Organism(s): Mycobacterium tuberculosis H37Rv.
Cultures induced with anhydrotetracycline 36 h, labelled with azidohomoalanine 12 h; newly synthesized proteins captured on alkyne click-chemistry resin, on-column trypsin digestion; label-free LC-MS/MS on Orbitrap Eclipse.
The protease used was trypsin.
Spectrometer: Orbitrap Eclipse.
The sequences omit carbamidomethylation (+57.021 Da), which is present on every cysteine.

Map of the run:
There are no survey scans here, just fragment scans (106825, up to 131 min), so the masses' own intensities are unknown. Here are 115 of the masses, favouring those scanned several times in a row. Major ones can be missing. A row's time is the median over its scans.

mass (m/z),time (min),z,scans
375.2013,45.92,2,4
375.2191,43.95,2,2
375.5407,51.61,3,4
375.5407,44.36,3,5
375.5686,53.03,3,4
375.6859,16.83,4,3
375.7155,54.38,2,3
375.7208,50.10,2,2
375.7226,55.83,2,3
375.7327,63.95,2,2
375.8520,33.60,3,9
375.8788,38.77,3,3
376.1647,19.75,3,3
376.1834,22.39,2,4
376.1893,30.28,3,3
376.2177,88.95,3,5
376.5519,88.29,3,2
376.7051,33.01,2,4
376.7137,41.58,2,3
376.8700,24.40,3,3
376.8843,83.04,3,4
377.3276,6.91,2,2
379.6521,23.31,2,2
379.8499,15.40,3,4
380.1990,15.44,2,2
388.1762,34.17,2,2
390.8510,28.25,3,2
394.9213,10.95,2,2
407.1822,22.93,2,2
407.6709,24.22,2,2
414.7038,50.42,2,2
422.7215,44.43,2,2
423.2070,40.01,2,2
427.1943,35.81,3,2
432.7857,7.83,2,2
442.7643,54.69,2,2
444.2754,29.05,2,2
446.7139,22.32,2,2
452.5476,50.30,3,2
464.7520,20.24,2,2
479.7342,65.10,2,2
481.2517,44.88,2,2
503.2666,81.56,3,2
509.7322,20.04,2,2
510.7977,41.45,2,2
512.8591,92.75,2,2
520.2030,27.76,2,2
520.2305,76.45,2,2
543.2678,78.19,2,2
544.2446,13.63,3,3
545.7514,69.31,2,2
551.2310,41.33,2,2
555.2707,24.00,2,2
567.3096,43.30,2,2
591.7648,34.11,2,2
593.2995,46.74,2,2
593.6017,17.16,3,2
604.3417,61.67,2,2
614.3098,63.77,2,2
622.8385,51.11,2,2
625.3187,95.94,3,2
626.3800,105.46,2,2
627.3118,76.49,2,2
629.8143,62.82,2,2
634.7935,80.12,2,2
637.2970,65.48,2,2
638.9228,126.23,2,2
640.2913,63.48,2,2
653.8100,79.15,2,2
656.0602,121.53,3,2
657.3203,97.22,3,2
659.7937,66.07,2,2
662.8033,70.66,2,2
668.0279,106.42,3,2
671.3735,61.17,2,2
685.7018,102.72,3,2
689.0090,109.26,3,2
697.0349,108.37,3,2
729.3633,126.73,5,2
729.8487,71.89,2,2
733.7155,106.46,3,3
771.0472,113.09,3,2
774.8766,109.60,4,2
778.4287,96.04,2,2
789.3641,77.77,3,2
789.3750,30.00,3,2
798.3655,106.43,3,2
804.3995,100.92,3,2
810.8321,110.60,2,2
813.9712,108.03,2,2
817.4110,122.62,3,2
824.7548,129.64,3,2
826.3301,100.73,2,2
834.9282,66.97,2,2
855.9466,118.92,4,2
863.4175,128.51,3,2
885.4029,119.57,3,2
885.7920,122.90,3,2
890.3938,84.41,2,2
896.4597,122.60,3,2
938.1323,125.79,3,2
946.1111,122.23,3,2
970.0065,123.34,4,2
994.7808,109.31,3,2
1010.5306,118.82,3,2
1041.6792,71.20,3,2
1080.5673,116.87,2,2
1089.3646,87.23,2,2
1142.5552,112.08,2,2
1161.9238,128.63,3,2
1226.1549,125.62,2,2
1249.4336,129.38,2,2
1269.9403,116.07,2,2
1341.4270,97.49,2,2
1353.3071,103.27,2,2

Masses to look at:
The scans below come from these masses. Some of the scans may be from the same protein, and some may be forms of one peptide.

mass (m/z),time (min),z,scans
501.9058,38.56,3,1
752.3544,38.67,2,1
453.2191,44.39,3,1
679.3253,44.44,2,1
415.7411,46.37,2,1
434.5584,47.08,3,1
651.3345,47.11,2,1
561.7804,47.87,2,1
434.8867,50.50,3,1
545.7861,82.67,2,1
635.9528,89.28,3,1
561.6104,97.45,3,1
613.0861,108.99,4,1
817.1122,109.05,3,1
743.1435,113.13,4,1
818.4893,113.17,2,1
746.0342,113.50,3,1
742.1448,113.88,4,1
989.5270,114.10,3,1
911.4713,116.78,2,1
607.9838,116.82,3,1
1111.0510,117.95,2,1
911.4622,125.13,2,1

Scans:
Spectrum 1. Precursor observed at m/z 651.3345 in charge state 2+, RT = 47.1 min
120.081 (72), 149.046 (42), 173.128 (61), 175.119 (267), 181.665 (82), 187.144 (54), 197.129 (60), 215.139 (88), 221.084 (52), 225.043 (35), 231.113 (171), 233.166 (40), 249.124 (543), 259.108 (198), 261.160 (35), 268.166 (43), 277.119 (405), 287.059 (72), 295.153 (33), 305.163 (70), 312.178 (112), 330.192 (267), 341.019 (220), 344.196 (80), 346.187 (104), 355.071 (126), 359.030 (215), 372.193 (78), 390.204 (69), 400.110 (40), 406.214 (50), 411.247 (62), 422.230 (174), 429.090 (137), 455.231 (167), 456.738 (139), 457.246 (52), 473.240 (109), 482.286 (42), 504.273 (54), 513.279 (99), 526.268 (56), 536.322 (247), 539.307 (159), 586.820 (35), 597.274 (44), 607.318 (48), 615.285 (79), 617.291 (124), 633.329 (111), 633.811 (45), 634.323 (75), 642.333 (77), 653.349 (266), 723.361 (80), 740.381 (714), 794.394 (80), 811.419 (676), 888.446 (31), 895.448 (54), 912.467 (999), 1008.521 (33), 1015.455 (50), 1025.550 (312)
Candidates, best first:
  EFLTASNGAVHR: 99%
Protein: Probable cysteine desulfurase (csd, P9WQ69)
Annotated peaks: {"imm F": 120.08, "y1": 175.12, "int(LT-CO)": 187.14, "int(LT-H2O)": 197.13, "int(LT)": 215.14, "int(FL-CO)": 233.17, "a2": 249.12, "b2-H2O": 259.11, "int(FL)": 261.16, "b2": 277.12, "y2-NH3": 295.15, "y2": 312.18, "b3-H2O": 372.19, "b3": 390.20, "y8++": 406.21, "y3": 411.25, "y9++": 456.74, "b4-H2O": 473.24, "y4": 482.29, "y10-H2O++": 504.27, "y10++": 513.28, "y5": 539.31, "precursor-H2O++": 642.33, "y6": 653.35, "y7-NH3": 723.36, "y7": 740.38, "y8-NH3": 794.39, "y8": 811.42, "y9-NH3": 895.45, "y9": 912.47, "y10-NH3": 1008.52, "y10": 1025.55}

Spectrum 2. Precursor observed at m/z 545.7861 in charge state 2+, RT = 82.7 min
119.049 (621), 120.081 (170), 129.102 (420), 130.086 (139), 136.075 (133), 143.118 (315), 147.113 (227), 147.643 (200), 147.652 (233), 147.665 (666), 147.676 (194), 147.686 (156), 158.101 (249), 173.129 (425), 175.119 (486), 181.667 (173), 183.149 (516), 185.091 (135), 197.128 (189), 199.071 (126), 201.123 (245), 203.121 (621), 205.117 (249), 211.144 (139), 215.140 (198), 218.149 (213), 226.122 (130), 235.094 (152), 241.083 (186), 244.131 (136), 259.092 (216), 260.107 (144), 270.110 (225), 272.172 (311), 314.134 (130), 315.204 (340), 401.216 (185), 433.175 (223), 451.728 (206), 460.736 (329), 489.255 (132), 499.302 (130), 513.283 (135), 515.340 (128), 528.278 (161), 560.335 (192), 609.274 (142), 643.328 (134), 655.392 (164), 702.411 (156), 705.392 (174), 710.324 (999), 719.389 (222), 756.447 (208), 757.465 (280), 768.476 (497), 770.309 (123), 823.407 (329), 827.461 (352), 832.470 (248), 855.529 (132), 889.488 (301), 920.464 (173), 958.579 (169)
Candidates, best first:
  GIPLTMEMAK: 99%
Protein: Methoxy mycolic acid synthase MmaA3 (mmaA3, P0CH91)
Annotated peaks: {"y1-H2O": 129.10, "y1-NH3": 130.09, "a2": 143.12, "y1": 147.11, "y2-NH3": 201.12, "y2": 218.15, "y8-H2O++": 451.73, "y8++": 460.74, "y5": 609.27, "y6": 710.32, "y7": 823.41, "y8": 920.46}

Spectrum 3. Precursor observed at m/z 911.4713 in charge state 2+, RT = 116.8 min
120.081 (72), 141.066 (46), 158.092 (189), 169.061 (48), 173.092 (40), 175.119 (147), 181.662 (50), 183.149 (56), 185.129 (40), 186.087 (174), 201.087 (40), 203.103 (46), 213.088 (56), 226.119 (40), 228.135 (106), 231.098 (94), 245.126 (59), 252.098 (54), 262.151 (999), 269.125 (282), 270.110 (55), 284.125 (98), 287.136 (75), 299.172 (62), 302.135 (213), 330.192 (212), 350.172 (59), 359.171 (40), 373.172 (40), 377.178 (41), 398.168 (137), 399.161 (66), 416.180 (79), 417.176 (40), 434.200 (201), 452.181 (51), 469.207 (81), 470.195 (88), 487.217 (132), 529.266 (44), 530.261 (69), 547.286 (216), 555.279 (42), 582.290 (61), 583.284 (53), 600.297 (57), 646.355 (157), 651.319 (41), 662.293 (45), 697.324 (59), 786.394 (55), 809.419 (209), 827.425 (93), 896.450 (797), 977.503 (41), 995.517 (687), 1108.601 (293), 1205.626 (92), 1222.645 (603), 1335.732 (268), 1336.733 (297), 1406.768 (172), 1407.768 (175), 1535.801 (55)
Candidates, best first:
  NATEALNLVSYVLGDSR: 99%
Protein: Probable cysteine desulfurase (csd, P9WQ69)
Annotated peaks: {"a2": 158.09, "b2-NH3": 169.06, "int(AT)": 173.09, "y1": 175.12, "int(AL)": 185.13, "b2": 186.09, "int(EA)": 201.09, "int(TE-CO)": 203.10, "int(TE-H2O)": 213.09, "int(LN)": 228.14, "int(TE)": 231.10, "y2-NH3": 245.13, "y2": 262.15, "b3-H2O": 269.13, "b3-NH3": 270.11, "int(ATE-H2O)": 284.13, "b3": 287.14, "int(ALN)": 299.17, "int(ATE)": 302.14, "int(VSY)": 350.17, "y3-H2O": 359.17, "int(ATEA)": 373.17, "y3": 377.18, "b4-H2O": 398.17, "b4": 416.18, "y4-NH3": 417.18, "y4": 434.20, "b5-H2O": 469.21, "b5": 487.22, "y5-NH3": 530.26, "y5": 547.29, "b6-H2O": 582.29, "b6": 600.30, "y6": 646.36, "y7": 809.42, "b8": 827.43, "y8": 896.45, "y9-H2O": 977.50, "y9": 995.52, "y10": 1108.60, "y11-NH3": 1205.63, "y11": 1222.65, "y12": 1335.73, "y12 iso1": 1336.73, "y13": 1406.77, "y13 iso1": 1407.77, "y14": 1535.80}

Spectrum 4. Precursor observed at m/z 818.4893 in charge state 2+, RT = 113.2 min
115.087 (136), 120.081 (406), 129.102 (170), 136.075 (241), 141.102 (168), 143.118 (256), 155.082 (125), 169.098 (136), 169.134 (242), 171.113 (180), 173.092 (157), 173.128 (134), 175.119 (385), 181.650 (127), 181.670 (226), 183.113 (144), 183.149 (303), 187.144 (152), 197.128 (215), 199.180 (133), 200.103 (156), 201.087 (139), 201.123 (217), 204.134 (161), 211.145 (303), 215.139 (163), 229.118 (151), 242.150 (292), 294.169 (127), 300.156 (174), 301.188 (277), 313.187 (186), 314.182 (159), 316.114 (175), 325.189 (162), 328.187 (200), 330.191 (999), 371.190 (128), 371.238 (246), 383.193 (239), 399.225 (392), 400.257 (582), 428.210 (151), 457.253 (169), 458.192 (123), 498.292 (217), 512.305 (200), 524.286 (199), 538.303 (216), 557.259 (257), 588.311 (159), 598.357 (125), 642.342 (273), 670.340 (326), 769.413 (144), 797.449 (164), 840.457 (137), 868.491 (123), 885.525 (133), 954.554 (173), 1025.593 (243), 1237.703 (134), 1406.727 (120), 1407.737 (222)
Candidates, best first:
  AVLDVLAEVVVQPVGK: 90%
Protein: Probable PhiRv1 integrase (Rv1586c, O06604)
Annotated peaks: {"y1-H2O": 129.10, "a2": 143.12, "b2": 171.11, "y2": 204.13, "b4": 399.23, "y4": 400.26, "b5": 498.29, "y9": 954.55, "y10": 1025.59}

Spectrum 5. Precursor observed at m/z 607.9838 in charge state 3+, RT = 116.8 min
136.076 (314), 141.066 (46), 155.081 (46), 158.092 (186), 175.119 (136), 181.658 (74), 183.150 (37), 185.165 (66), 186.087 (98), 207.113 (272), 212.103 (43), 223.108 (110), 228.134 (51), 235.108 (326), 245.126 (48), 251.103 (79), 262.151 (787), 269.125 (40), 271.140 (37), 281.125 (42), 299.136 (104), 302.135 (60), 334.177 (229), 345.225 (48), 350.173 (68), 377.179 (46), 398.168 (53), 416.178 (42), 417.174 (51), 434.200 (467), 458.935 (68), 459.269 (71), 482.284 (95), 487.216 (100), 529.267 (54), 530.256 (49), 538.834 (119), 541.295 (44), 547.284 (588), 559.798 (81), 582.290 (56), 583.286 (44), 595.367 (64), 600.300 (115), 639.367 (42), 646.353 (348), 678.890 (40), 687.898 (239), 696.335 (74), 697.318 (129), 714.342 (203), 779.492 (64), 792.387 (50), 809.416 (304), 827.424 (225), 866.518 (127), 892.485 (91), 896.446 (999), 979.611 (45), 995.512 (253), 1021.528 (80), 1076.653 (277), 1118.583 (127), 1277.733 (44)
The same neutral mass as scan 3, at another charge and at about the same time. Shared peaks include that scan's y2, y3, y4, y5, y6, y7, y8 and y9.
Candidates, best first:
  NATEALNLVSYVLGDSR: 99%
Protein: Probable cysteine desulfurase (csd, P9WQ69)
Annotated peaks: {"imm Y": 136.08, "a2": 158.09, "y1": 175.12, "b2": 186.09, "int(SY-CO)": 223.11, "int(LN)": 228.13, "y2-NH3": 245.13, "int(SY)": 251.10, "y2": 262.15, "b3-H2O": 269.13, "int(ATE)": 302.14, "int(VSY)": 350.17, "y3": 377.18, "b4-H2O": 398.17, "b4": 416.18, "y4-NH3": 417.17, "y4": 434.20, "b5": 487.22, "y5-NH3": 530.26, "y5": 547.28, "b6-H2O": 582.29, "b6": 600.30, "y6": 646.35, "b7-H2O": 696.34, "b7-NH3": 697.32, "b7": 714.34, "y7-NH3": 792.39, "y7": 809.42, "b8": 827.42, "y8": 896.45, "y9": 995.51}
Apparently also in the isolation window: SFVLPGGSPLSALLHVAR, 3+, precursor 607.69. Ions: b2 235.11, b3 334.18, y3 345.23, y4 482.28, y5 595.37, y7 779.49, y8 866.52, y9 979.61, y10 1076.65, y13 1277.73

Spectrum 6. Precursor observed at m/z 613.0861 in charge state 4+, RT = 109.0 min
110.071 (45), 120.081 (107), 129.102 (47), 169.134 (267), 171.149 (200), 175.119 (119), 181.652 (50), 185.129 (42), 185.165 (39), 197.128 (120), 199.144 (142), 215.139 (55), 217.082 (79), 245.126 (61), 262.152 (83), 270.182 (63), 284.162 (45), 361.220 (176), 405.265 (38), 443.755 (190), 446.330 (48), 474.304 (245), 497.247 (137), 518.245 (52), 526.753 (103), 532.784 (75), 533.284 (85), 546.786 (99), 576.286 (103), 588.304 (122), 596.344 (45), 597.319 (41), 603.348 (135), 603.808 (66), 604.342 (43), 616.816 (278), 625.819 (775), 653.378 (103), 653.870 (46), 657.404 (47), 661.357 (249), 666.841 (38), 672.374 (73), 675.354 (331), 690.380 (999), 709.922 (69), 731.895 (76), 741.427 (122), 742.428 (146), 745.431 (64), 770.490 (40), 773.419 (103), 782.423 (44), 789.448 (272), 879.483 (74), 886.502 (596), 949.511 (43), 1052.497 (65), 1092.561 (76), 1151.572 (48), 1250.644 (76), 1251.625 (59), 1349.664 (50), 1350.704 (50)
Candidates, best first:
  VVAFTHHSNVTGVLTPVSELVSR: 99%
Protein: Probable cysteine desulfurase (csd, P9WQ69)
Annotated peaks: {"imm H": 110.07, "imm F": 120.08, "int(PV-CO)": 169.13, "a2": 171.15, "y1": 175.12, "int(PV)": 197.13, "b2": 199.14, "int(LT)": 215.14, "int(SE)": 217.08, "y2-NH3": 245.13, "y2": 262.15, "b3": 270.18, "int(PVS)": 284.16, "y3": 361.22, "y8++": 443.76, "y4": 474.30, "b9++": 497.25, "b10++": 546.79, "b11-H2O++": 588.30, "y5": 603.35, "b12-H2O++": 616.82, "b12++": 625.82, "b13-NH3++": 666.84, "y6-H2O": 672.37, "b13++": 675.35, "y6": 690.38, "b14++": 731.90, "b15-H2O++": 773.42, "b15++": 782.42, "y7": 789.45, "y8": 886.50, "b10": 1092.56}

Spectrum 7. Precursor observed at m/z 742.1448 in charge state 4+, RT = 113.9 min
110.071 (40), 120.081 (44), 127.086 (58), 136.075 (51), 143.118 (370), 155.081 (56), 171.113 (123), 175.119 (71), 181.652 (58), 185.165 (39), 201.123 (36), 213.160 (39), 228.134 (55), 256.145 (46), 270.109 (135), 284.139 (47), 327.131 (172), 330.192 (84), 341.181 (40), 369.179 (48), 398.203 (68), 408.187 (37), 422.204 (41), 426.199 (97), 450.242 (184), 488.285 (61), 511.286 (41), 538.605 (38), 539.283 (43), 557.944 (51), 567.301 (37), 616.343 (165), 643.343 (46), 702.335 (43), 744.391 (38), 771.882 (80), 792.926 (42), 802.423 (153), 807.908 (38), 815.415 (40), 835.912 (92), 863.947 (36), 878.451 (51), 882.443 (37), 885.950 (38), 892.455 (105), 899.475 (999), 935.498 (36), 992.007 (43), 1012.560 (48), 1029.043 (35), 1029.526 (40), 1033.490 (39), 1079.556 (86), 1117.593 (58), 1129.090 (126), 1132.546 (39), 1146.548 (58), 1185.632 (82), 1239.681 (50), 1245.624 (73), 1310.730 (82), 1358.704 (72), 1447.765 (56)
Candidates, best first:
  AVGPGDVIVTTELEHHANLIPWQELAR: 99%
Protein: Probable cysteine desulfurase (csd, P9WQ69)
Annotated peaks: {"imm H": 110.07, "int(GP-CO)": 127.09, "a2": 143.12, "int(GP)": 155.08, "b2": 171.11, "y1": 175.12, "int(VI-CO)": 185.17, "int(VT)": 201.12, "int(VI)": 213.16, "b3": 228.13, "int(PW-CO)": 256.15, "int(PGD)": 270.11, "int(PW)": 284.14, "int(GPGD)": 327.13, "int(PGDV)": 369.18, "y7++": 450.24, "y4": 488.29, "y5": 616.34, "y13++": 792.93, "y6": 802.42, "b17++": 863.95, "y7-NH3": 882.44, "y7": 899.48, "y8": 1012.56, "y17++": 1029.04, "y18++": 1079.56, "y19++": 1129.09, "y20++": 1185.63, "y10": 1239.68, "y11": 1310.73, "y12": 1447.77}

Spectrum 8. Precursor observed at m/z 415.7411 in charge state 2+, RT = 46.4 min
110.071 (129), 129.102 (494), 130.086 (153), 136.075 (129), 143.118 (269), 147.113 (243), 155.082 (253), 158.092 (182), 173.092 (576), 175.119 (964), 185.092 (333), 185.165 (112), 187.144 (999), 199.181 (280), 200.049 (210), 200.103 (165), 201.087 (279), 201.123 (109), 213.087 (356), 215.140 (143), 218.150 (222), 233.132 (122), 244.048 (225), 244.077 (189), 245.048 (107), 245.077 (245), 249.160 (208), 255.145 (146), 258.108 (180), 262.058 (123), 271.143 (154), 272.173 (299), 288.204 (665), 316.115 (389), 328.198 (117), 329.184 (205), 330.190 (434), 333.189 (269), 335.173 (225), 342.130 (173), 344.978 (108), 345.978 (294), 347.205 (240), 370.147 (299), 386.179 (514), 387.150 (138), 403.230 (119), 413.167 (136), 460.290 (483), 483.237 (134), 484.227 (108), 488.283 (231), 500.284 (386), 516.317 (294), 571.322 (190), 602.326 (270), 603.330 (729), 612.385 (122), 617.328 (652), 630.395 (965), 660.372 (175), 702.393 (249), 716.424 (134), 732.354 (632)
Candidates, best first:
  AEGLLTAR: 99%
Protein: Probable PhiRv1 integrase (Rv1586c, O06604)
Annotated peaks: {"y1-NH3": 158.09, "a2": 173.09, "y1": 175.12, "b2": 201.09, "b3": 258.11, "y3": 347.21, "y4": 460.29, "y6-H2O": 612.39, "y6": 630.40}

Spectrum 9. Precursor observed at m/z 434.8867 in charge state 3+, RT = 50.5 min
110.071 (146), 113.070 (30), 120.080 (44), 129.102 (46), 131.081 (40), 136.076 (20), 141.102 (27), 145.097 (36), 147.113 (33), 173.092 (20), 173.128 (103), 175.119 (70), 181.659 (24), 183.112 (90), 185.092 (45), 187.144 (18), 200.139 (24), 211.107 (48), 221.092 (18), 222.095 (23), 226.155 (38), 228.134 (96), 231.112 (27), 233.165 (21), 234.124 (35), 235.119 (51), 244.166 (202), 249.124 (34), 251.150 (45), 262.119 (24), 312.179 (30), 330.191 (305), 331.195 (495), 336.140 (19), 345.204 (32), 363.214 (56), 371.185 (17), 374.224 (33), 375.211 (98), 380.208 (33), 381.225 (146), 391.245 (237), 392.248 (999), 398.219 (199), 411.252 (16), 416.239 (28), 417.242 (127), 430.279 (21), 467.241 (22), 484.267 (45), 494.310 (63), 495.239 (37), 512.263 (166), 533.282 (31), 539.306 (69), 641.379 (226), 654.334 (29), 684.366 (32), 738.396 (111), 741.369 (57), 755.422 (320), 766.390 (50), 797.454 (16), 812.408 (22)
Relative to scan 1, the neutral mass is about 0.98 Da heavier. Shared peaks include that scan's y1, y2, y3 and y5. Moved by the same mass: that scan's y6 to 654.33, y7 to 741.37, y8 to 812.41.
Candidates, best first:
  EFLTASN(deam)GAVHR: 75%
  something unlisted: 25%
Protein: Probable cysteine desulfurase (csd, P9WQ69), if the peptide is right
Annotated peaks: {"imm H": 110.07, "imm F": 120.08, "y1": 175.12, "a2": 249.12, "y2": 312.18, "y7++": 371.19, "y3": 411.25, "y5": 539.31, "y6": 654.33, "y7": 741.37, "y8": 812.41}

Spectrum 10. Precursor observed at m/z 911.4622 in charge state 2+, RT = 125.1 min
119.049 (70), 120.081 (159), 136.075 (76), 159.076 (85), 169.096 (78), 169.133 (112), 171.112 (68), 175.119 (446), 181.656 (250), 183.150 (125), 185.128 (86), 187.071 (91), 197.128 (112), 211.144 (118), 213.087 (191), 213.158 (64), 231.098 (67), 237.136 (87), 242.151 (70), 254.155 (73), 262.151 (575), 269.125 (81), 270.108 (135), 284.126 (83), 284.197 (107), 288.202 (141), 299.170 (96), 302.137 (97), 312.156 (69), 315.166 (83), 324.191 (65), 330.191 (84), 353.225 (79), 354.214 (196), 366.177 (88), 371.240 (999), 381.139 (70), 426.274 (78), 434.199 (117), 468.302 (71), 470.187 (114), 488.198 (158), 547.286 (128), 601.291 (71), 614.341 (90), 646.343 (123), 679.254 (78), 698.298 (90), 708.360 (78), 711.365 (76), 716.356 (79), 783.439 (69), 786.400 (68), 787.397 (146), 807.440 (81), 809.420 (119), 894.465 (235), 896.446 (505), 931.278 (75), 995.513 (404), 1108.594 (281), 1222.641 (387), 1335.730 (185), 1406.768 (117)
The same precursor as scan 3, but 8 min later. Shared peaks include that scan's y6, y7, y8, y9, y10, y11, y12 and y13.
Candidates, best first:
  NATEALNLVSYVLGDSR: 90%
Protein: Probable cysteine desulfurase (csd, P9WQ69)
Annotated peaks: {"imm Y": 136.08, "y1": 175.12, "y2": 262.15, "b3-H2O": 269.13, "b3-NH3": 270.11, "int(ALN)": 299.17, "y4": 434.20, "b5-NH3": 470.19, "y5": 547.29, "y6": 646.34, "y7": 809.42, "y8": 896.45, "y9": 995.51, "y10": 1108.59, "y11": 1222.64, "y12": 1335.73, "y13": 1406.77}

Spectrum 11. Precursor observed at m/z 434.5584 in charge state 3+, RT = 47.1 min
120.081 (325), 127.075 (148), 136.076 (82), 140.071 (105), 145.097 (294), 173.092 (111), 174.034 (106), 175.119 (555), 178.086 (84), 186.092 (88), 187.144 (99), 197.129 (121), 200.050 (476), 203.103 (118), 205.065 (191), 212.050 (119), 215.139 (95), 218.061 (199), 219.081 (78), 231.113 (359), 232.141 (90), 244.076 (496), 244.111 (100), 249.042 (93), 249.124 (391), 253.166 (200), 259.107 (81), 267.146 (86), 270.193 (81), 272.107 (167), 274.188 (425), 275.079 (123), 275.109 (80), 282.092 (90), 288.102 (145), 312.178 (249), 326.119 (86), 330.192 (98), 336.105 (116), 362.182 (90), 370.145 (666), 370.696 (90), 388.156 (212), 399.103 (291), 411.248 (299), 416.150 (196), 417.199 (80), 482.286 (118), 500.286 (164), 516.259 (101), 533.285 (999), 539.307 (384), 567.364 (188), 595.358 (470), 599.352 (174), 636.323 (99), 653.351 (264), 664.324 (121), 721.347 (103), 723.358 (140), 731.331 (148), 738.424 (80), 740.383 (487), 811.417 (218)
Same neutral mass as scan 1, in a different charge state and at about the same time. The peaks in common include that scan's y1, y2, y3, y4, y5, y6, y7 and y8.
Candidates, best first:
  EFLTASNGAVHR: 99%
Protein: Probable cysteine desulfurase (csd, P9WQ69)
Annotated peaks: {"imm F": 120.08, "y1": 175.12, "a2": 249.12, "b2-H2O": 259.11, "y2": 312.18, "y7-NH3++": 362.18, "y7++": 370.70, "y3": 411.25, "y4": 482.29, "y5": 539.31, "y6-NH3": 636.32, "y6": 653.35, "y7-NH3": 723.36, "y7": 740.38, "y8": 811.42}
Apparently also in the isolation window: M(ox)GMPFNR, 2+, precursor 434.69. Ions: b2 205.07, b3 336.11, y4 533.29, y5 664.32, y6 721.35

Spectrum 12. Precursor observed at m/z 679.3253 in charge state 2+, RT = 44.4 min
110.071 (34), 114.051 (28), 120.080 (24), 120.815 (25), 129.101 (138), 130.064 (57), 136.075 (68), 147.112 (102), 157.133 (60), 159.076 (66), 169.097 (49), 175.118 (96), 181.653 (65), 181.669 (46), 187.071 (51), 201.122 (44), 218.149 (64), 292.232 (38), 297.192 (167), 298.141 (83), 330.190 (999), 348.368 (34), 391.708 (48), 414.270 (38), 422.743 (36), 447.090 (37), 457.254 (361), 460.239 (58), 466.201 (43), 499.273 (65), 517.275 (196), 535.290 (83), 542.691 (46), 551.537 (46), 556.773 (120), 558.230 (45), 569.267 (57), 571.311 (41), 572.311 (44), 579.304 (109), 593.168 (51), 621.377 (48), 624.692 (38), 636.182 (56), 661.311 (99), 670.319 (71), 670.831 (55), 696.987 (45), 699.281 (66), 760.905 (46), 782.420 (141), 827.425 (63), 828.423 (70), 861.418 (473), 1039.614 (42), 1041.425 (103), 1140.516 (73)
Candidates, best first:
  DDMTLHEAQVAK: 90%
Protein: Methoxy mycolic acid synthase MmaA3 (mmaA3, P0CH91)
Annotated peaks: {"imm H": 110.07, "y1-H2O": 129.10, "y1": 147.11, "y2-NH3": 201.12, "y2": 218.15, "y7++": 391.71, "b5-H2O": 558.23, "precursor-H2O++": 670.32, "y7": 782.42, "b9": 1041.43, "b10": 1140.52}

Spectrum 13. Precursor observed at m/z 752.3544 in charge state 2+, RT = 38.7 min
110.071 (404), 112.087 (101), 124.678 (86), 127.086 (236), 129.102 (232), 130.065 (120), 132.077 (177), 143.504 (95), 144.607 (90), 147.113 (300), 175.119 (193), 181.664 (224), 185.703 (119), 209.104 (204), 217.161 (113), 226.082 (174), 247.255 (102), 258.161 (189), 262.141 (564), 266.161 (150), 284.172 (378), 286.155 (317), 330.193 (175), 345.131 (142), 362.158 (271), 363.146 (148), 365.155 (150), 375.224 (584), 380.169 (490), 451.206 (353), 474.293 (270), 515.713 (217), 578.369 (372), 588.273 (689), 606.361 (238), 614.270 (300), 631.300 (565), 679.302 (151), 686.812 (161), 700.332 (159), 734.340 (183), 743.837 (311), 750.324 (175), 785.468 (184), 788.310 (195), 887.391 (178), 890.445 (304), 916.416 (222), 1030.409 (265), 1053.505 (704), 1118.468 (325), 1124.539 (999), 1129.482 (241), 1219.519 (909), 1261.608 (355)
Candidates, best first:
  NQHAYCQQVLDK: 99%
Protein: Methoxy mycolic acid synthase MmaA3 (mmaA3, P0CH91)
Annotated peaks: {"imm H": 110.07, "y1-H2O": 129.10, "y1": 147.11, "int(HA)": 209.10, "b2-NH3": 226.08, "y2": 262.14, "b3-H2O": 362.16, "b3-NH3": 363.15, "y3": 375.22, "b3": 380.17, "b4": 451.21, "y4": 474.29, "b8++": 515.71, "b5": 614.27, "y10++": 631.30, "b11++": 679.30, "y11-NH3++": 686.81, "precursor-NH3++": 743.84, "y7": 890.45, "b8": 1030.41, "y8": 1053.51, "y9": 1124.54, "b9": 1129.48, "y10": 1261.61}

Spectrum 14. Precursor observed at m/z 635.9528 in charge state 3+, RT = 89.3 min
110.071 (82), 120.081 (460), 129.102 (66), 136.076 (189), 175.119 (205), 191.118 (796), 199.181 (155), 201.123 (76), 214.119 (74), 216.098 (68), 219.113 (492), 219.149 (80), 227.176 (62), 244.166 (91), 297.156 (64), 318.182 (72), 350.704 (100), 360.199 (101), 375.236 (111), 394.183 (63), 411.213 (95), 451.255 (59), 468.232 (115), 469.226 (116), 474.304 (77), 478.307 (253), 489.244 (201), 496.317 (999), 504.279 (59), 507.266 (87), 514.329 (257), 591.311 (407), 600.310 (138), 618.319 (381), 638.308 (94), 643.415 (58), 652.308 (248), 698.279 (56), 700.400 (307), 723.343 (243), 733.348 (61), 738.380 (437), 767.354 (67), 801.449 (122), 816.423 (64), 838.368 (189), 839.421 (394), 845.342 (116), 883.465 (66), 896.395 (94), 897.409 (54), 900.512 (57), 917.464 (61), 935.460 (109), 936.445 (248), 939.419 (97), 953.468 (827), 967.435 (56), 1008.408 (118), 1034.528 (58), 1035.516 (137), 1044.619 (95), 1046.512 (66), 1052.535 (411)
Candidates, best first:
  GAHQLMEEATDAYEQGR: 99%
Protein: Probable cysteine desulfurase (csd, P9WQ69)
Annotated peaks: {"imm H": 110.07, "imm Y": 136.08, "y1": 175.12, "y3": 360.20, "b4": 394.18, "y4": 489.24, "b5": 507.27, "b6": 638.31, "y5": 652.31, "y6": 723.34, "b7": 767.35, "y7": 838.37, "b8": 896.40, "y8": 939.42, "b9": 967.44}
Apparently also in the isolation window: AFVNTFSESLR, 2+, precursor 635.83. Ions: b2 219.11, b3 318.18, y3 375.24, y4 504.28, y5 591.31, y6 738.38, y7 839.42, y8 953.47, y9 1052.54

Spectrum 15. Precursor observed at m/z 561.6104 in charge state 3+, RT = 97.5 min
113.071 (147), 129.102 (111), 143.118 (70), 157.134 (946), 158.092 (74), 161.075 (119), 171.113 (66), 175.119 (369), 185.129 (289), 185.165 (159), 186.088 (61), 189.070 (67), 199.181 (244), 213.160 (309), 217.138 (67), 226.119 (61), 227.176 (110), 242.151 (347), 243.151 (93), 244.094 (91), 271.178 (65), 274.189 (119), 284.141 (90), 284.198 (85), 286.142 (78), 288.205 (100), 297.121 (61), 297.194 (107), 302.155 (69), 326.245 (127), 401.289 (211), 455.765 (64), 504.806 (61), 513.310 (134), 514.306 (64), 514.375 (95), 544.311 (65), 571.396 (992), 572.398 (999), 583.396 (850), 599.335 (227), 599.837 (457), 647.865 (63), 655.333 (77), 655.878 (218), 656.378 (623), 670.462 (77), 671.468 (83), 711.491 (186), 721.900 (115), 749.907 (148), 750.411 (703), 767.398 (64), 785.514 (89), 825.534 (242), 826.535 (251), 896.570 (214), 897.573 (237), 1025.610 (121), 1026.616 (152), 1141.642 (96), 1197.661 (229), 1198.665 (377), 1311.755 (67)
Candidates, best first: unidentified
Seems to contain ions of: ALGMLGDEANKPLVVR, 3+, precursor 561.65. Ions: y1 175.12, b2 185.13, b3 242.15, y2 274.19, y5 583.40, y6 711.49, y7 825.53, y8 896.57, y9 1025.61, y11 1197.66

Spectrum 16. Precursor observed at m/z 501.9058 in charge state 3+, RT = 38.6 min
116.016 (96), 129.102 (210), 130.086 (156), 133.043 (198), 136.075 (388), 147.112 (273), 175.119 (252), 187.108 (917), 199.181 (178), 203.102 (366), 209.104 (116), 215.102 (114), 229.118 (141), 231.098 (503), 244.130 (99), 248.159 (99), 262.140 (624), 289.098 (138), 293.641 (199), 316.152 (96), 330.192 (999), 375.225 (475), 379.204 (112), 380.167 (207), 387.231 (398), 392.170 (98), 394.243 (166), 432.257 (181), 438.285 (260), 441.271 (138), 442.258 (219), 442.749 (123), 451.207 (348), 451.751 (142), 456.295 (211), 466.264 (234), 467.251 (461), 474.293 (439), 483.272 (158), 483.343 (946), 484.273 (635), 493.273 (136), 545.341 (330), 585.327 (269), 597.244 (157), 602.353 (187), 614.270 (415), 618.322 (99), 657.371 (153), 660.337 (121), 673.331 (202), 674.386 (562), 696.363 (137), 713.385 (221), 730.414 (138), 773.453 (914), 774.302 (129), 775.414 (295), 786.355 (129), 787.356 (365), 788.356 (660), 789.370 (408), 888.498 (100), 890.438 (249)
The same neutral mass as scan 13, at another charge and at about the same time. Shared peaks include scan 13's b3, b4, b5, y1, y2, y3, y4 and y7.
Candidates, best first:
  NQHAYCQQVLDK: 99%
Protein: Methoxy mycolic acid synthase MmaA3 (mmaA3, P0CH91)
Annotated peaks: {"y1-H2O": 129.10, "y1-NH3": 130.09, "imm C(cam)": 133.04, "imm Y": 136.08, "y1": 147.11, "y2-H2O": 244.13, "y2": 262.14, "y3": 375.23, "b3": 380.17, "b4": 451.21, "y4": 474.29, "y5-NH3": 585.33, "b5-NH3": 597.24, "y5": 602.35, "b5": 614.27, "y6-NH3": 713.39, "y6": 730.41, "b6": 774.30, "y7": 890.44}

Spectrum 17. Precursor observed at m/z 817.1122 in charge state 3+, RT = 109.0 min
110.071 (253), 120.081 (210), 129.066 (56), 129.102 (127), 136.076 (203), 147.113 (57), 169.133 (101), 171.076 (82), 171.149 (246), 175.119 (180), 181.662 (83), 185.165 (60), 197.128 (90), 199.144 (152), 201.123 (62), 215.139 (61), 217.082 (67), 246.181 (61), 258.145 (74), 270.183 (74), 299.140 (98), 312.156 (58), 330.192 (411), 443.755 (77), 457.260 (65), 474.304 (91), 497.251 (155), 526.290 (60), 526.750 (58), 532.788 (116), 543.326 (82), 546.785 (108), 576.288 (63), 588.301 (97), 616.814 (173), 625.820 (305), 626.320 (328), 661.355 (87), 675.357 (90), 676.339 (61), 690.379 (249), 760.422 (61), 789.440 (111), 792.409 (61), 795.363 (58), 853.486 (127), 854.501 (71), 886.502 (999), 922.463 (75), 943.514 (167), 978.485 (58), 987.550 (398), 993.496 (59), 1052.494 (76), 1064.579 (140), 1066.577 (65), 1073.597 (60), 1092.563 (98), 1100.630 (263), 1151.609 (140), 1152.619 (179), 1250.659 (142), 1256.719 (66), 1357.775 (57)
Same neutral mass as scan 6, in a different charge state and at about the same time. Shared peaks include scan 6's b12++, b13++, y1, y4, y6, y7, y8 and y8++.
Candidates, best first:
  VVAFTHHSNVTGVLTPVSELVSR: 99%
Protein: Probable cysteine desulfurase (csd, P9WQ69)
Annotated peaks: {"imm H": 110.07, "imm F": 120.08, "int(PV-CO)": 169.13, "a2": 171.15, "y1": 175.12, "int(PV)": 197.13, "b2": 199.14, "int(VT)": 201.12, "int(LT)": 215.14, "int(SE)": 217.08, "int(VTG)": 258.15, "b3": 270.18, "y8++": 443.76, "y4": 474.30, "b9++": 497.25, "int(PVSEL)": 526.29, "b10++": 546.79, "b11-H2O++": 588.30, "b12-H2O++": 616.81, "b12++": 625.82, "b12++ iso1": 626.32, "b13++": 675.36, "y6": 690.38, "y7": 789.44, "b7": 792.41, "y8": 886.50, "y9": 987.55, "b9": 993.50, "b10": 1092.56, "y10": 1100.63, "y12": 1256.72, "y13": 1357.78}

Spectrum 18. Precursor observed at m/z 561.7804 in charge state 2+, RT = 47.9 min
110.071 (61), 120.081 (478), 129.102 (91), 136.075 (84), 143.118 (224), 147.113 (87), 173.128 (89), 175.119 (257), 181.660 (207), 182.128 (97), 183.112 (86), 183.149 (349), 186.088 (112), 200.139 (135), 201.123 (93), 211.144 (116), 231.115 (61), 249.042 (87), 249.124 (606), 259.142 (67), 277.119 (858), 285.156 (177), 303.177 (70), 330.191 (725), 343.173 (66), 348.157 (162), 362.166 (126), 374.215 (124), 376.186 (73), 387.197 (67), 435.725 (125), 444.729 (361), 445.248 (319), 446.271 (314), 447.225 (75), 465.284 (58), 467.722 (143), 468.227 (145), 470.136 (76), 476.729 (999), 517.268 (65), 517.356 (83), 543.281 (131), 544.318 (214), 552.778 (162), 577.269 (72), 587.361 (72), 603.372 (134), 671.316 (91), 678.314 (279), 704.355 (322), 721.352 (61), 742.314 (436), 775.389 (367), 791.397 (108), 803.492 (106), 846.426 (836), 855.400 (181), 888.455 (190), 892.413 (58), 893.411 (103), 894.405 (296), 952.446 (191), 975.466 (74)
Against scan 2, this peptide measures about 31.99 Da heavier. Recurring here: scan 2's y1. Moved by the same mass, divided by the ion's charge: that scan's y6 to 742.31, y7 to 855.40, y8 to 952.45, y8++ to 476.73.
Candidates, best first:
  GIPLTM(ox)EM(ox)AK: 90%
Protein: Methoxy mycolic acid synthase MmaA3 (mmaA3, P0CH91)
Annotated peaks: {"y1-H2O": 129.10, "a2": 143.12, "y1": 147.11, "y2-H2O": 200.14, "y2-NH3": 201.12, "y3-NH3": 348.16, "y8-CH4SO++": 444.73, "y8-H2O++": 467.72, "y8-H2O++ iso1": 468.23, "y8++": 476.73, "precursor-H2O++": 552.78, "y5-CH4SO": 577.27, "y6-CH4SO": 678.31, "y6": 742.31, "y7-CH4SO": 791.40, "y7": 855.40, "y8-CH4SO": 888.46, "y8": 952.45}
Apparently also in the isolation window: FEAACVAAGAR, 2+, precursor 561.77. Ions: y1 175.12, b2 277.12, y3 303.18, y4 374.22, y6 544.32, y7 704.36, y8 775.39, y9 846.43, y10 975.47

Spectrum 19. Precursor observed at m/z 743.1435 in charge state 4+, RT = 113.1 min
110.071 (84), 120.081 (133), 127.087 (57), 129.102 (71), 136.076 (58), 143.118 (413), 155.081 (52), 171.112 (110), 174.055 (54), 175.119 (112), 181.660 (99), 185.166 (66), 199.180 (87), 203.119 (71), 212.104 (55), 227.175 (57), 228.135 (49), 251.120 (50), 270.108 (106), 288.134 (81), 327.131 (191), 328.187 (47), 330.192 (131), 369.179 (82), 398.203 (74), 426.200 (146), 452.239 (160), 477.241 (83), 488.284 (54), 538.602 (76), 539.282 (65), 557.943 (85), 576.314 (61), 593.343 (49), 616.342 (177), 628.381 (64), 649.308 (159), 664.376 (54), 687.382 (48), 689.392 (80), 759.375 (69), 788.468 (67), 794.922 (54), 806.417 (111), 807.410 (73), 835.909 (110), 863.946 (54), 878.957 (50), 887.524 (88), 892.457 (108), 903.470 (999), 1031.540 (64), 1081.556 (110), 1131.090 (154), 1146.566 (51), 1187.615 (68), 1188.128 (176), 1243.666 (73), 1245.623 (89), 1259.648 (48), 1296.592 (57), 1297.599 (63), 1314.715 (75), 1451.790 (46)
Relative to scan 7, the neutral mass is about 3.99 Da heavier. Recurring here: scan 7's b2, b3, b17++, y1, y4 and y5. Shifted by that mass, divided by the ion's charge: that scan's y6 to 806.42, y7 to 903.47, y7++ to 452.24, y10 to 1243.67, y11 to 1314.72.
Candidates, best first:
  AVGPGDVIVTTELEHHANLIPW(kyn)QELAR: 90%
Protein: Probable cysteine desulfurase (csd, P9WQ69)
Annotated peaks: {"imm H": 110.07, "int(GP-CO)": 127.09, "a2": 143.12, "int(GP)": 155.08, "b2": 171.11, "y1": 175.12, "int(LI-CO)": 199.18, "int(GPG)": 212.10, "int(LI)": 227.18, "b3": 228.14, "int(PGD)": 270.11, "int(PW(kyn))": 288.13, "int(GPGD)": 327.13, "int(DVI)": 328.19, "int(PGDV)": 369.18, "y7++": 452.24, "y4": 488.28, "y5": 616.34, "y13++": 794.92, "y6": 806.42, "b17++": 863.95, "y7": 903.47, "y18++": 1081.56, "y19++": 1131.09, "y10": 1243.67, "y11": 1314.72, "y12": 1451.79}

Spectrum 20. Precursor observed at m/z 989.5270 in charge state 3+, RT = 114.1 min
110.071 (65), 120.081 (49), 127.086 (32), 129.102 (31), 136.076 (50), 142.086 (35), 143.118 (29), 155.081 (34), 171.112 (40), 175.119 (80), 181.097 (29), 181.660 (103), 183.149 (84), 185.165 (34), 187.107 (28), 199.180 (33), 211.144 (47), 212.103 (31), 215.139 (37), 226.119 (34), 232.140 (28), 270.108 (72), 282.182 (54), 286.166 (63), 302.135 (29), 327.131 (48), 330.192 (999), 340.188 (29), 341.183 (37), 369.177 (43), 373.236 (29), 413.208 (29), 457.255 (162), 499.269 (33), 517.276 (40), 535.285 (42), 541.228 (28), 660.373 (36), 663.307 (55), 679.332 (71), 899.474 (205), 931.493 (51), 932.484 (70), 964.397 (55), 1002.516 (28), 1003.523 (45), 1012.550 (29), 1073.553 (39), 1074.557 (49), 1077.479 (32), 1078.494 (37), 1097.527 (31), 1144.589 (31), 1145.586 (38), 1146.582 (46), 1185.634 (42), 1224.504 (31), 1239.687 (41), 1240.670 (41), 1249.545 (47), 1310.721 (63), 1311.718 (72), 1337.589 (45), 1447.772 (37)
Candidates, best first:
  AVGPGDVIVTTELEHHANLIPWQELAR via the M+1 peak: 90%
Protein: Probable cysteine desulfurase (csd, P9WQ69)
Annotated peaks: {"imm H": 110.07, "a2": 143.12, "b2": 171.11, "y1": 175.12, "y7": 899.47, "y25+++": 932.48, "y8": 1012.55, "b21-H2O++": 1073.55, "y20++": 1185.63, "y10": 1239.69, "y11": 1310.72, "y11 iso1": 1311.72, "y12": 1447.77}

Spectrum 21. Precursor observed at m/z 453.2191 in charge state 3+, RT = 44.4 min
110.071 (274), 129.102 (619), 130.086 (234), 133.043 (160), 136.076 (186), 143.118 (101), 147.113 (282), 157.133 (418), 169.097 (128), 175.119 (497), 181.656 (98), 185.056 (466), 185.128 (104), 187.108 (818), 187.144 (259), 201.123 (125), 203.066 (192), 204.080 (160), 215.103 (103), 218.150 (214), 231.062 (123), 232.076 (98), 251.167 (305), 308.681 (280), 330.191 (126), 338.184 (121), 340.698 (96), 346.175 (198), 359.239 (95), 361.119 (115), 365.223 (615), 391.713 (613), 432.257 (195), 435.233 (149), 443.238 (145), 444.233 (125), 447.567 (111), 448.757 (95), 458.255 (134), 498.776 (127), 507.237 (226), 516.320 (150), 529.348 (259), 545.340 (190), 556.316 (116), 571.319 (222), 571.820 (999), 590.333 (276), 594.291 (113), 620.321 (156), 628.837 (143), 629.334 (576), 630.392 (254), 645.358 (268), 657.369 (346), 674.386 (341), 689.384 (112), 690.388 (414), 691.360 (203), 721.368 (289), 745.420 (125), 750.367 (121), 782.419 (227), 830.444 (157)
Same neutral mass as scan 12, at another charge and at about the same time. Recurring here: that scan's y1, y2, y7 and y7++.
Candidates, best first:
  DDMTLHEAQVAK: 99%
Protein: Methoxy mycolic acid synthase MmaA3 (mmaA3, P0CH91)
Annotated peaks: {"imm H": 110.07, "y1-H2O": 129.10, "y1-NH3": 130.09, "y1": 147.11, "y2-NH3": 201.12, "a2": 203.07, "y2": 218.15, "b2": 231.06, "y7++": 391.71, "y9++": 498.78, "y5": 516.32, "y6": 645.36, "y7": 782.42}

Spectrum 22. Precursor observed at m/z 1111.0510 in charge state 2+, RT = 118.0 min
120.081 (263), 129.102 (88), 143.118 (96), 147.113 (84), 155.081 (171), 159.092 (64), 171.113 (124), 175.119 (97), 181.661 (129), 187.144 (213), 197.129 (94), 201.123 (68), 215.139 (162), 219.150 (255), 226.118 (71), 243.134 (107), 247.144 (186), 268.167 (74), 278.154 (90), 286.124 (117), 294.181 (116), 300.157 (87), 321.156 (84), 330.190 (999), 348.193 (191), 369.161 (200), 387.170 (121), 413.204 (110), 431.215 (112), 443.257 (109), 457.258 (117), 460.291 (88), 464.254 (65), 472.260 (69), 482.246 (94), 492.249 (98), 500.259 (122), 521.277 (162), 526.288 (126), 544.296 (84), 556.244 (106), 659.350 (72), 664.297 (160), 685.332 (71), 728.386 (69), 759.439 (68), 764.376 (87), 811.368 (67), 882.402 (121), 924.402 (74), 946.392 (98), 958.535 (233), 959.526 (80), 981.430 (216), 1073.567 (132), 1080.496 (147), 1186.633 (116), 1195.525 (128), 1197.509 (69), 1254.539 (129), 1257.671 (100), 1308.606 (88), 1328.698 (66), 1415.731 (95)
Candidates, best first:
  LGLEPGMTLLDVGCGWGSVMK via the M+1 peak: 99%
Protein: Methoxy mycolic acid synthase MmaA3 (mmaA3, P0CH91)
Annotated peaks: {"y1-H2O": 129.10, "a2": 143.12, "y1": 147.11, "imm W": 159.09, "b2": 171.11, "y2": 278.15, "y4": 464.25, "y5": 521.28, "y7": 764.38, "y8": 924.40, "y9": 981.43, "y10": 1080.50, "y11": 1195.53, "y12": 1308.61}

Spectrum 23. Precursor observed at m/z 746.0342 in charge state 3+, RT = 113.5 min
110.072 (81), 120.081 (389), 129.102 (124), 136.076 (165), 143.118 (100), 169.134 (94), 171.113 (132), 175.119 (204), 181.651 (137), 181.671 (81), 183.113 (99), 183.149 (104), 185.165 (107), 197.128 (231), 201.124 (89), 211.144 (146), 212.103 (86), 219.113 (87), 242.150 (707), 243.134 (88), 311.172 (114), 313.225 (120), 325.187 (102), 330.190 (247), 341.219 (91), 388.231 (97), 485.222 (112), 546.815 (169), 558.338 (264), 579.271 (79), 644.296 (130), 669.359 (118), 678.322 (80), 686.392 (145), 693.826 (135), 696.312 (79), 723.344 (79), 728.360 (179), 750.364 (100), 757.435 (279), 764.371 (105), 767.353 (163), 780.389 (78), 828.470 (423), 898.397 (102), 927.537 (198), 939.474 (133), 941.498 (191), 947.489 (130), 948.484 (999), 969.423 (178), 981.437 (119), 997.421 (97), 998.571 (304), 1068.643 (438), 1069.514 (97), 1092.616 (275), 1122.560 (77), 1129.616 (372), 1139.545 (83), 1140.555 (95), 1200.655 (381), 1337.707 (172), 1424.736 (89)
Candidates, best first:
  LGLEPGMTLLDVGCGWGSVM(ox)K: 45%
  LGLEPGM(ox)TLLDVGCGWGSVMK: 15%
  something unlisted: 40%
These differ only in where the modification sits.
Protein: Methoxy mycolic acid synthase MmaA3 (mmaA3, P0CH91), if the peptide is right
Annotated peaks, taking the likeliest candidate: {"y1-H2O": 129.10, "a2": 143.12, "b2": 171.11, "y6": 723.34, "y9": 997.42}
Apparently also in the isolation window: GALVPTSWSHAMAVAAQGLAAAR, 3+, precursor 746.06. Ions: y1 175.12, b3 242.15, b4 341.22, y4 388.23, y6 558.34, y7 686.39, y8 757.44, y9 828.47, y10 927.54, y11 998.57, y12 1129.62, y13 1200.66, y14 1337.71, y15 1424.74

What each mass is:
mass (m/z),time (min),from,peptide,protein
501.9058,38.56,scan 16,NQHAYCQQVLDK,mmaA3
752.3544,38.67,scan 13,NQHAYCQQVLDK,mmaA3
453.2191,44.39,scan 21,DDMTLHEAQVAK,mmaA3
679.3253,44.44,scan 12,DDMTLHEAQVAK,mmaA3
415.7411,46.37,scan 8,AEGLLTAR,Probable PhiRv1 integrase (O06604)
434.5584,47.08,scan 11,EFLTASNGAVHR,csd
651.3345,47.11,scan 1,EFLTASNGAVHR,csd
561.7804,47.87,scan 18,GIPLTM(ox)EM(ox)AK,mmaA3
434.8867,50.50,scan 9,EFLTASN(deam)GAVHR (uncertain),"csd, if the peptide is right"
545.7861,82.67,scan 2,GIPLTMEMAK,mmaA3
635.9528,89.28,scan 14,GAHQLMEEATDAYEQGR,csd
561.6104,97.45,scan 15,unlabelled,-
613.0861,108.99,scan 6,VVAFTHHSNVTGVLTPVSELVSR,csd
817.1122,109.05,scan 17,VVAFTHHSNVTGVLTPVSELVSR,csd
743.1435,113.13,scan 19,AVGPGDVIVTTELEHHANLIPW(kyn)QELAR,csd
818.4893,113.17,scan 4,AVLDVLAEVVVQPVGK,Probable PhiRv1 integrase (O06604)
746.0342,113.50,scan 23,LGLEPGMTLLDVGCGWGSVM(ox)K (only a guess),"mmaA3, if the peptide is right"
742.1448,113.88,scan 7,AVGPGDVIVTTELEHHANLIPWQELAR,csd
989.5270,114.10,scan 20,AVGPGDVIVTTELEHHANLIPWQELAR via the M+1 peak,csd
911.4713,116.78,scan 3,NATEALNLVSYVLGDSR,csd
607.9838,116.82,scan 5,NATEALNLVSYVLGDSR,csd
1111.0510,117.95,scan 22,LGLEPGMTLLDVGCGWGSVMK via the M+1 peak,mmaA3
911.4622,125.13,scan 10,NATEALNLVSYVLGDSR,csd

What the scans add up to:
- Scans 1, 3, 5, 6, 7, 10, 11, 14, 17, 19 and 20: 5 peptides of Probable cysteine desulfurase (csd, P9WQ69). These scans cover residues 51-79, 98-114, 118-144 and 174-196 of its 417 residues. Scan 9 may belong here too.
- Scans 2, 12, 13, 16, 18, 21 and 22: 4 peptides of Methoxy mycolic acid synthase MmaA3 (mmaA3, P0CH91). These scans cover residues 47-58, 66-86, 104-115 and 187-196 of its 293 residues. Scan 23 may belong here too.
- Scans 4 and 8: 2 peptides of Probable PhiRv1 integrase (Rv1586c, O06604). These scans cover residues 379-386 and 439-454 of its 469 residues.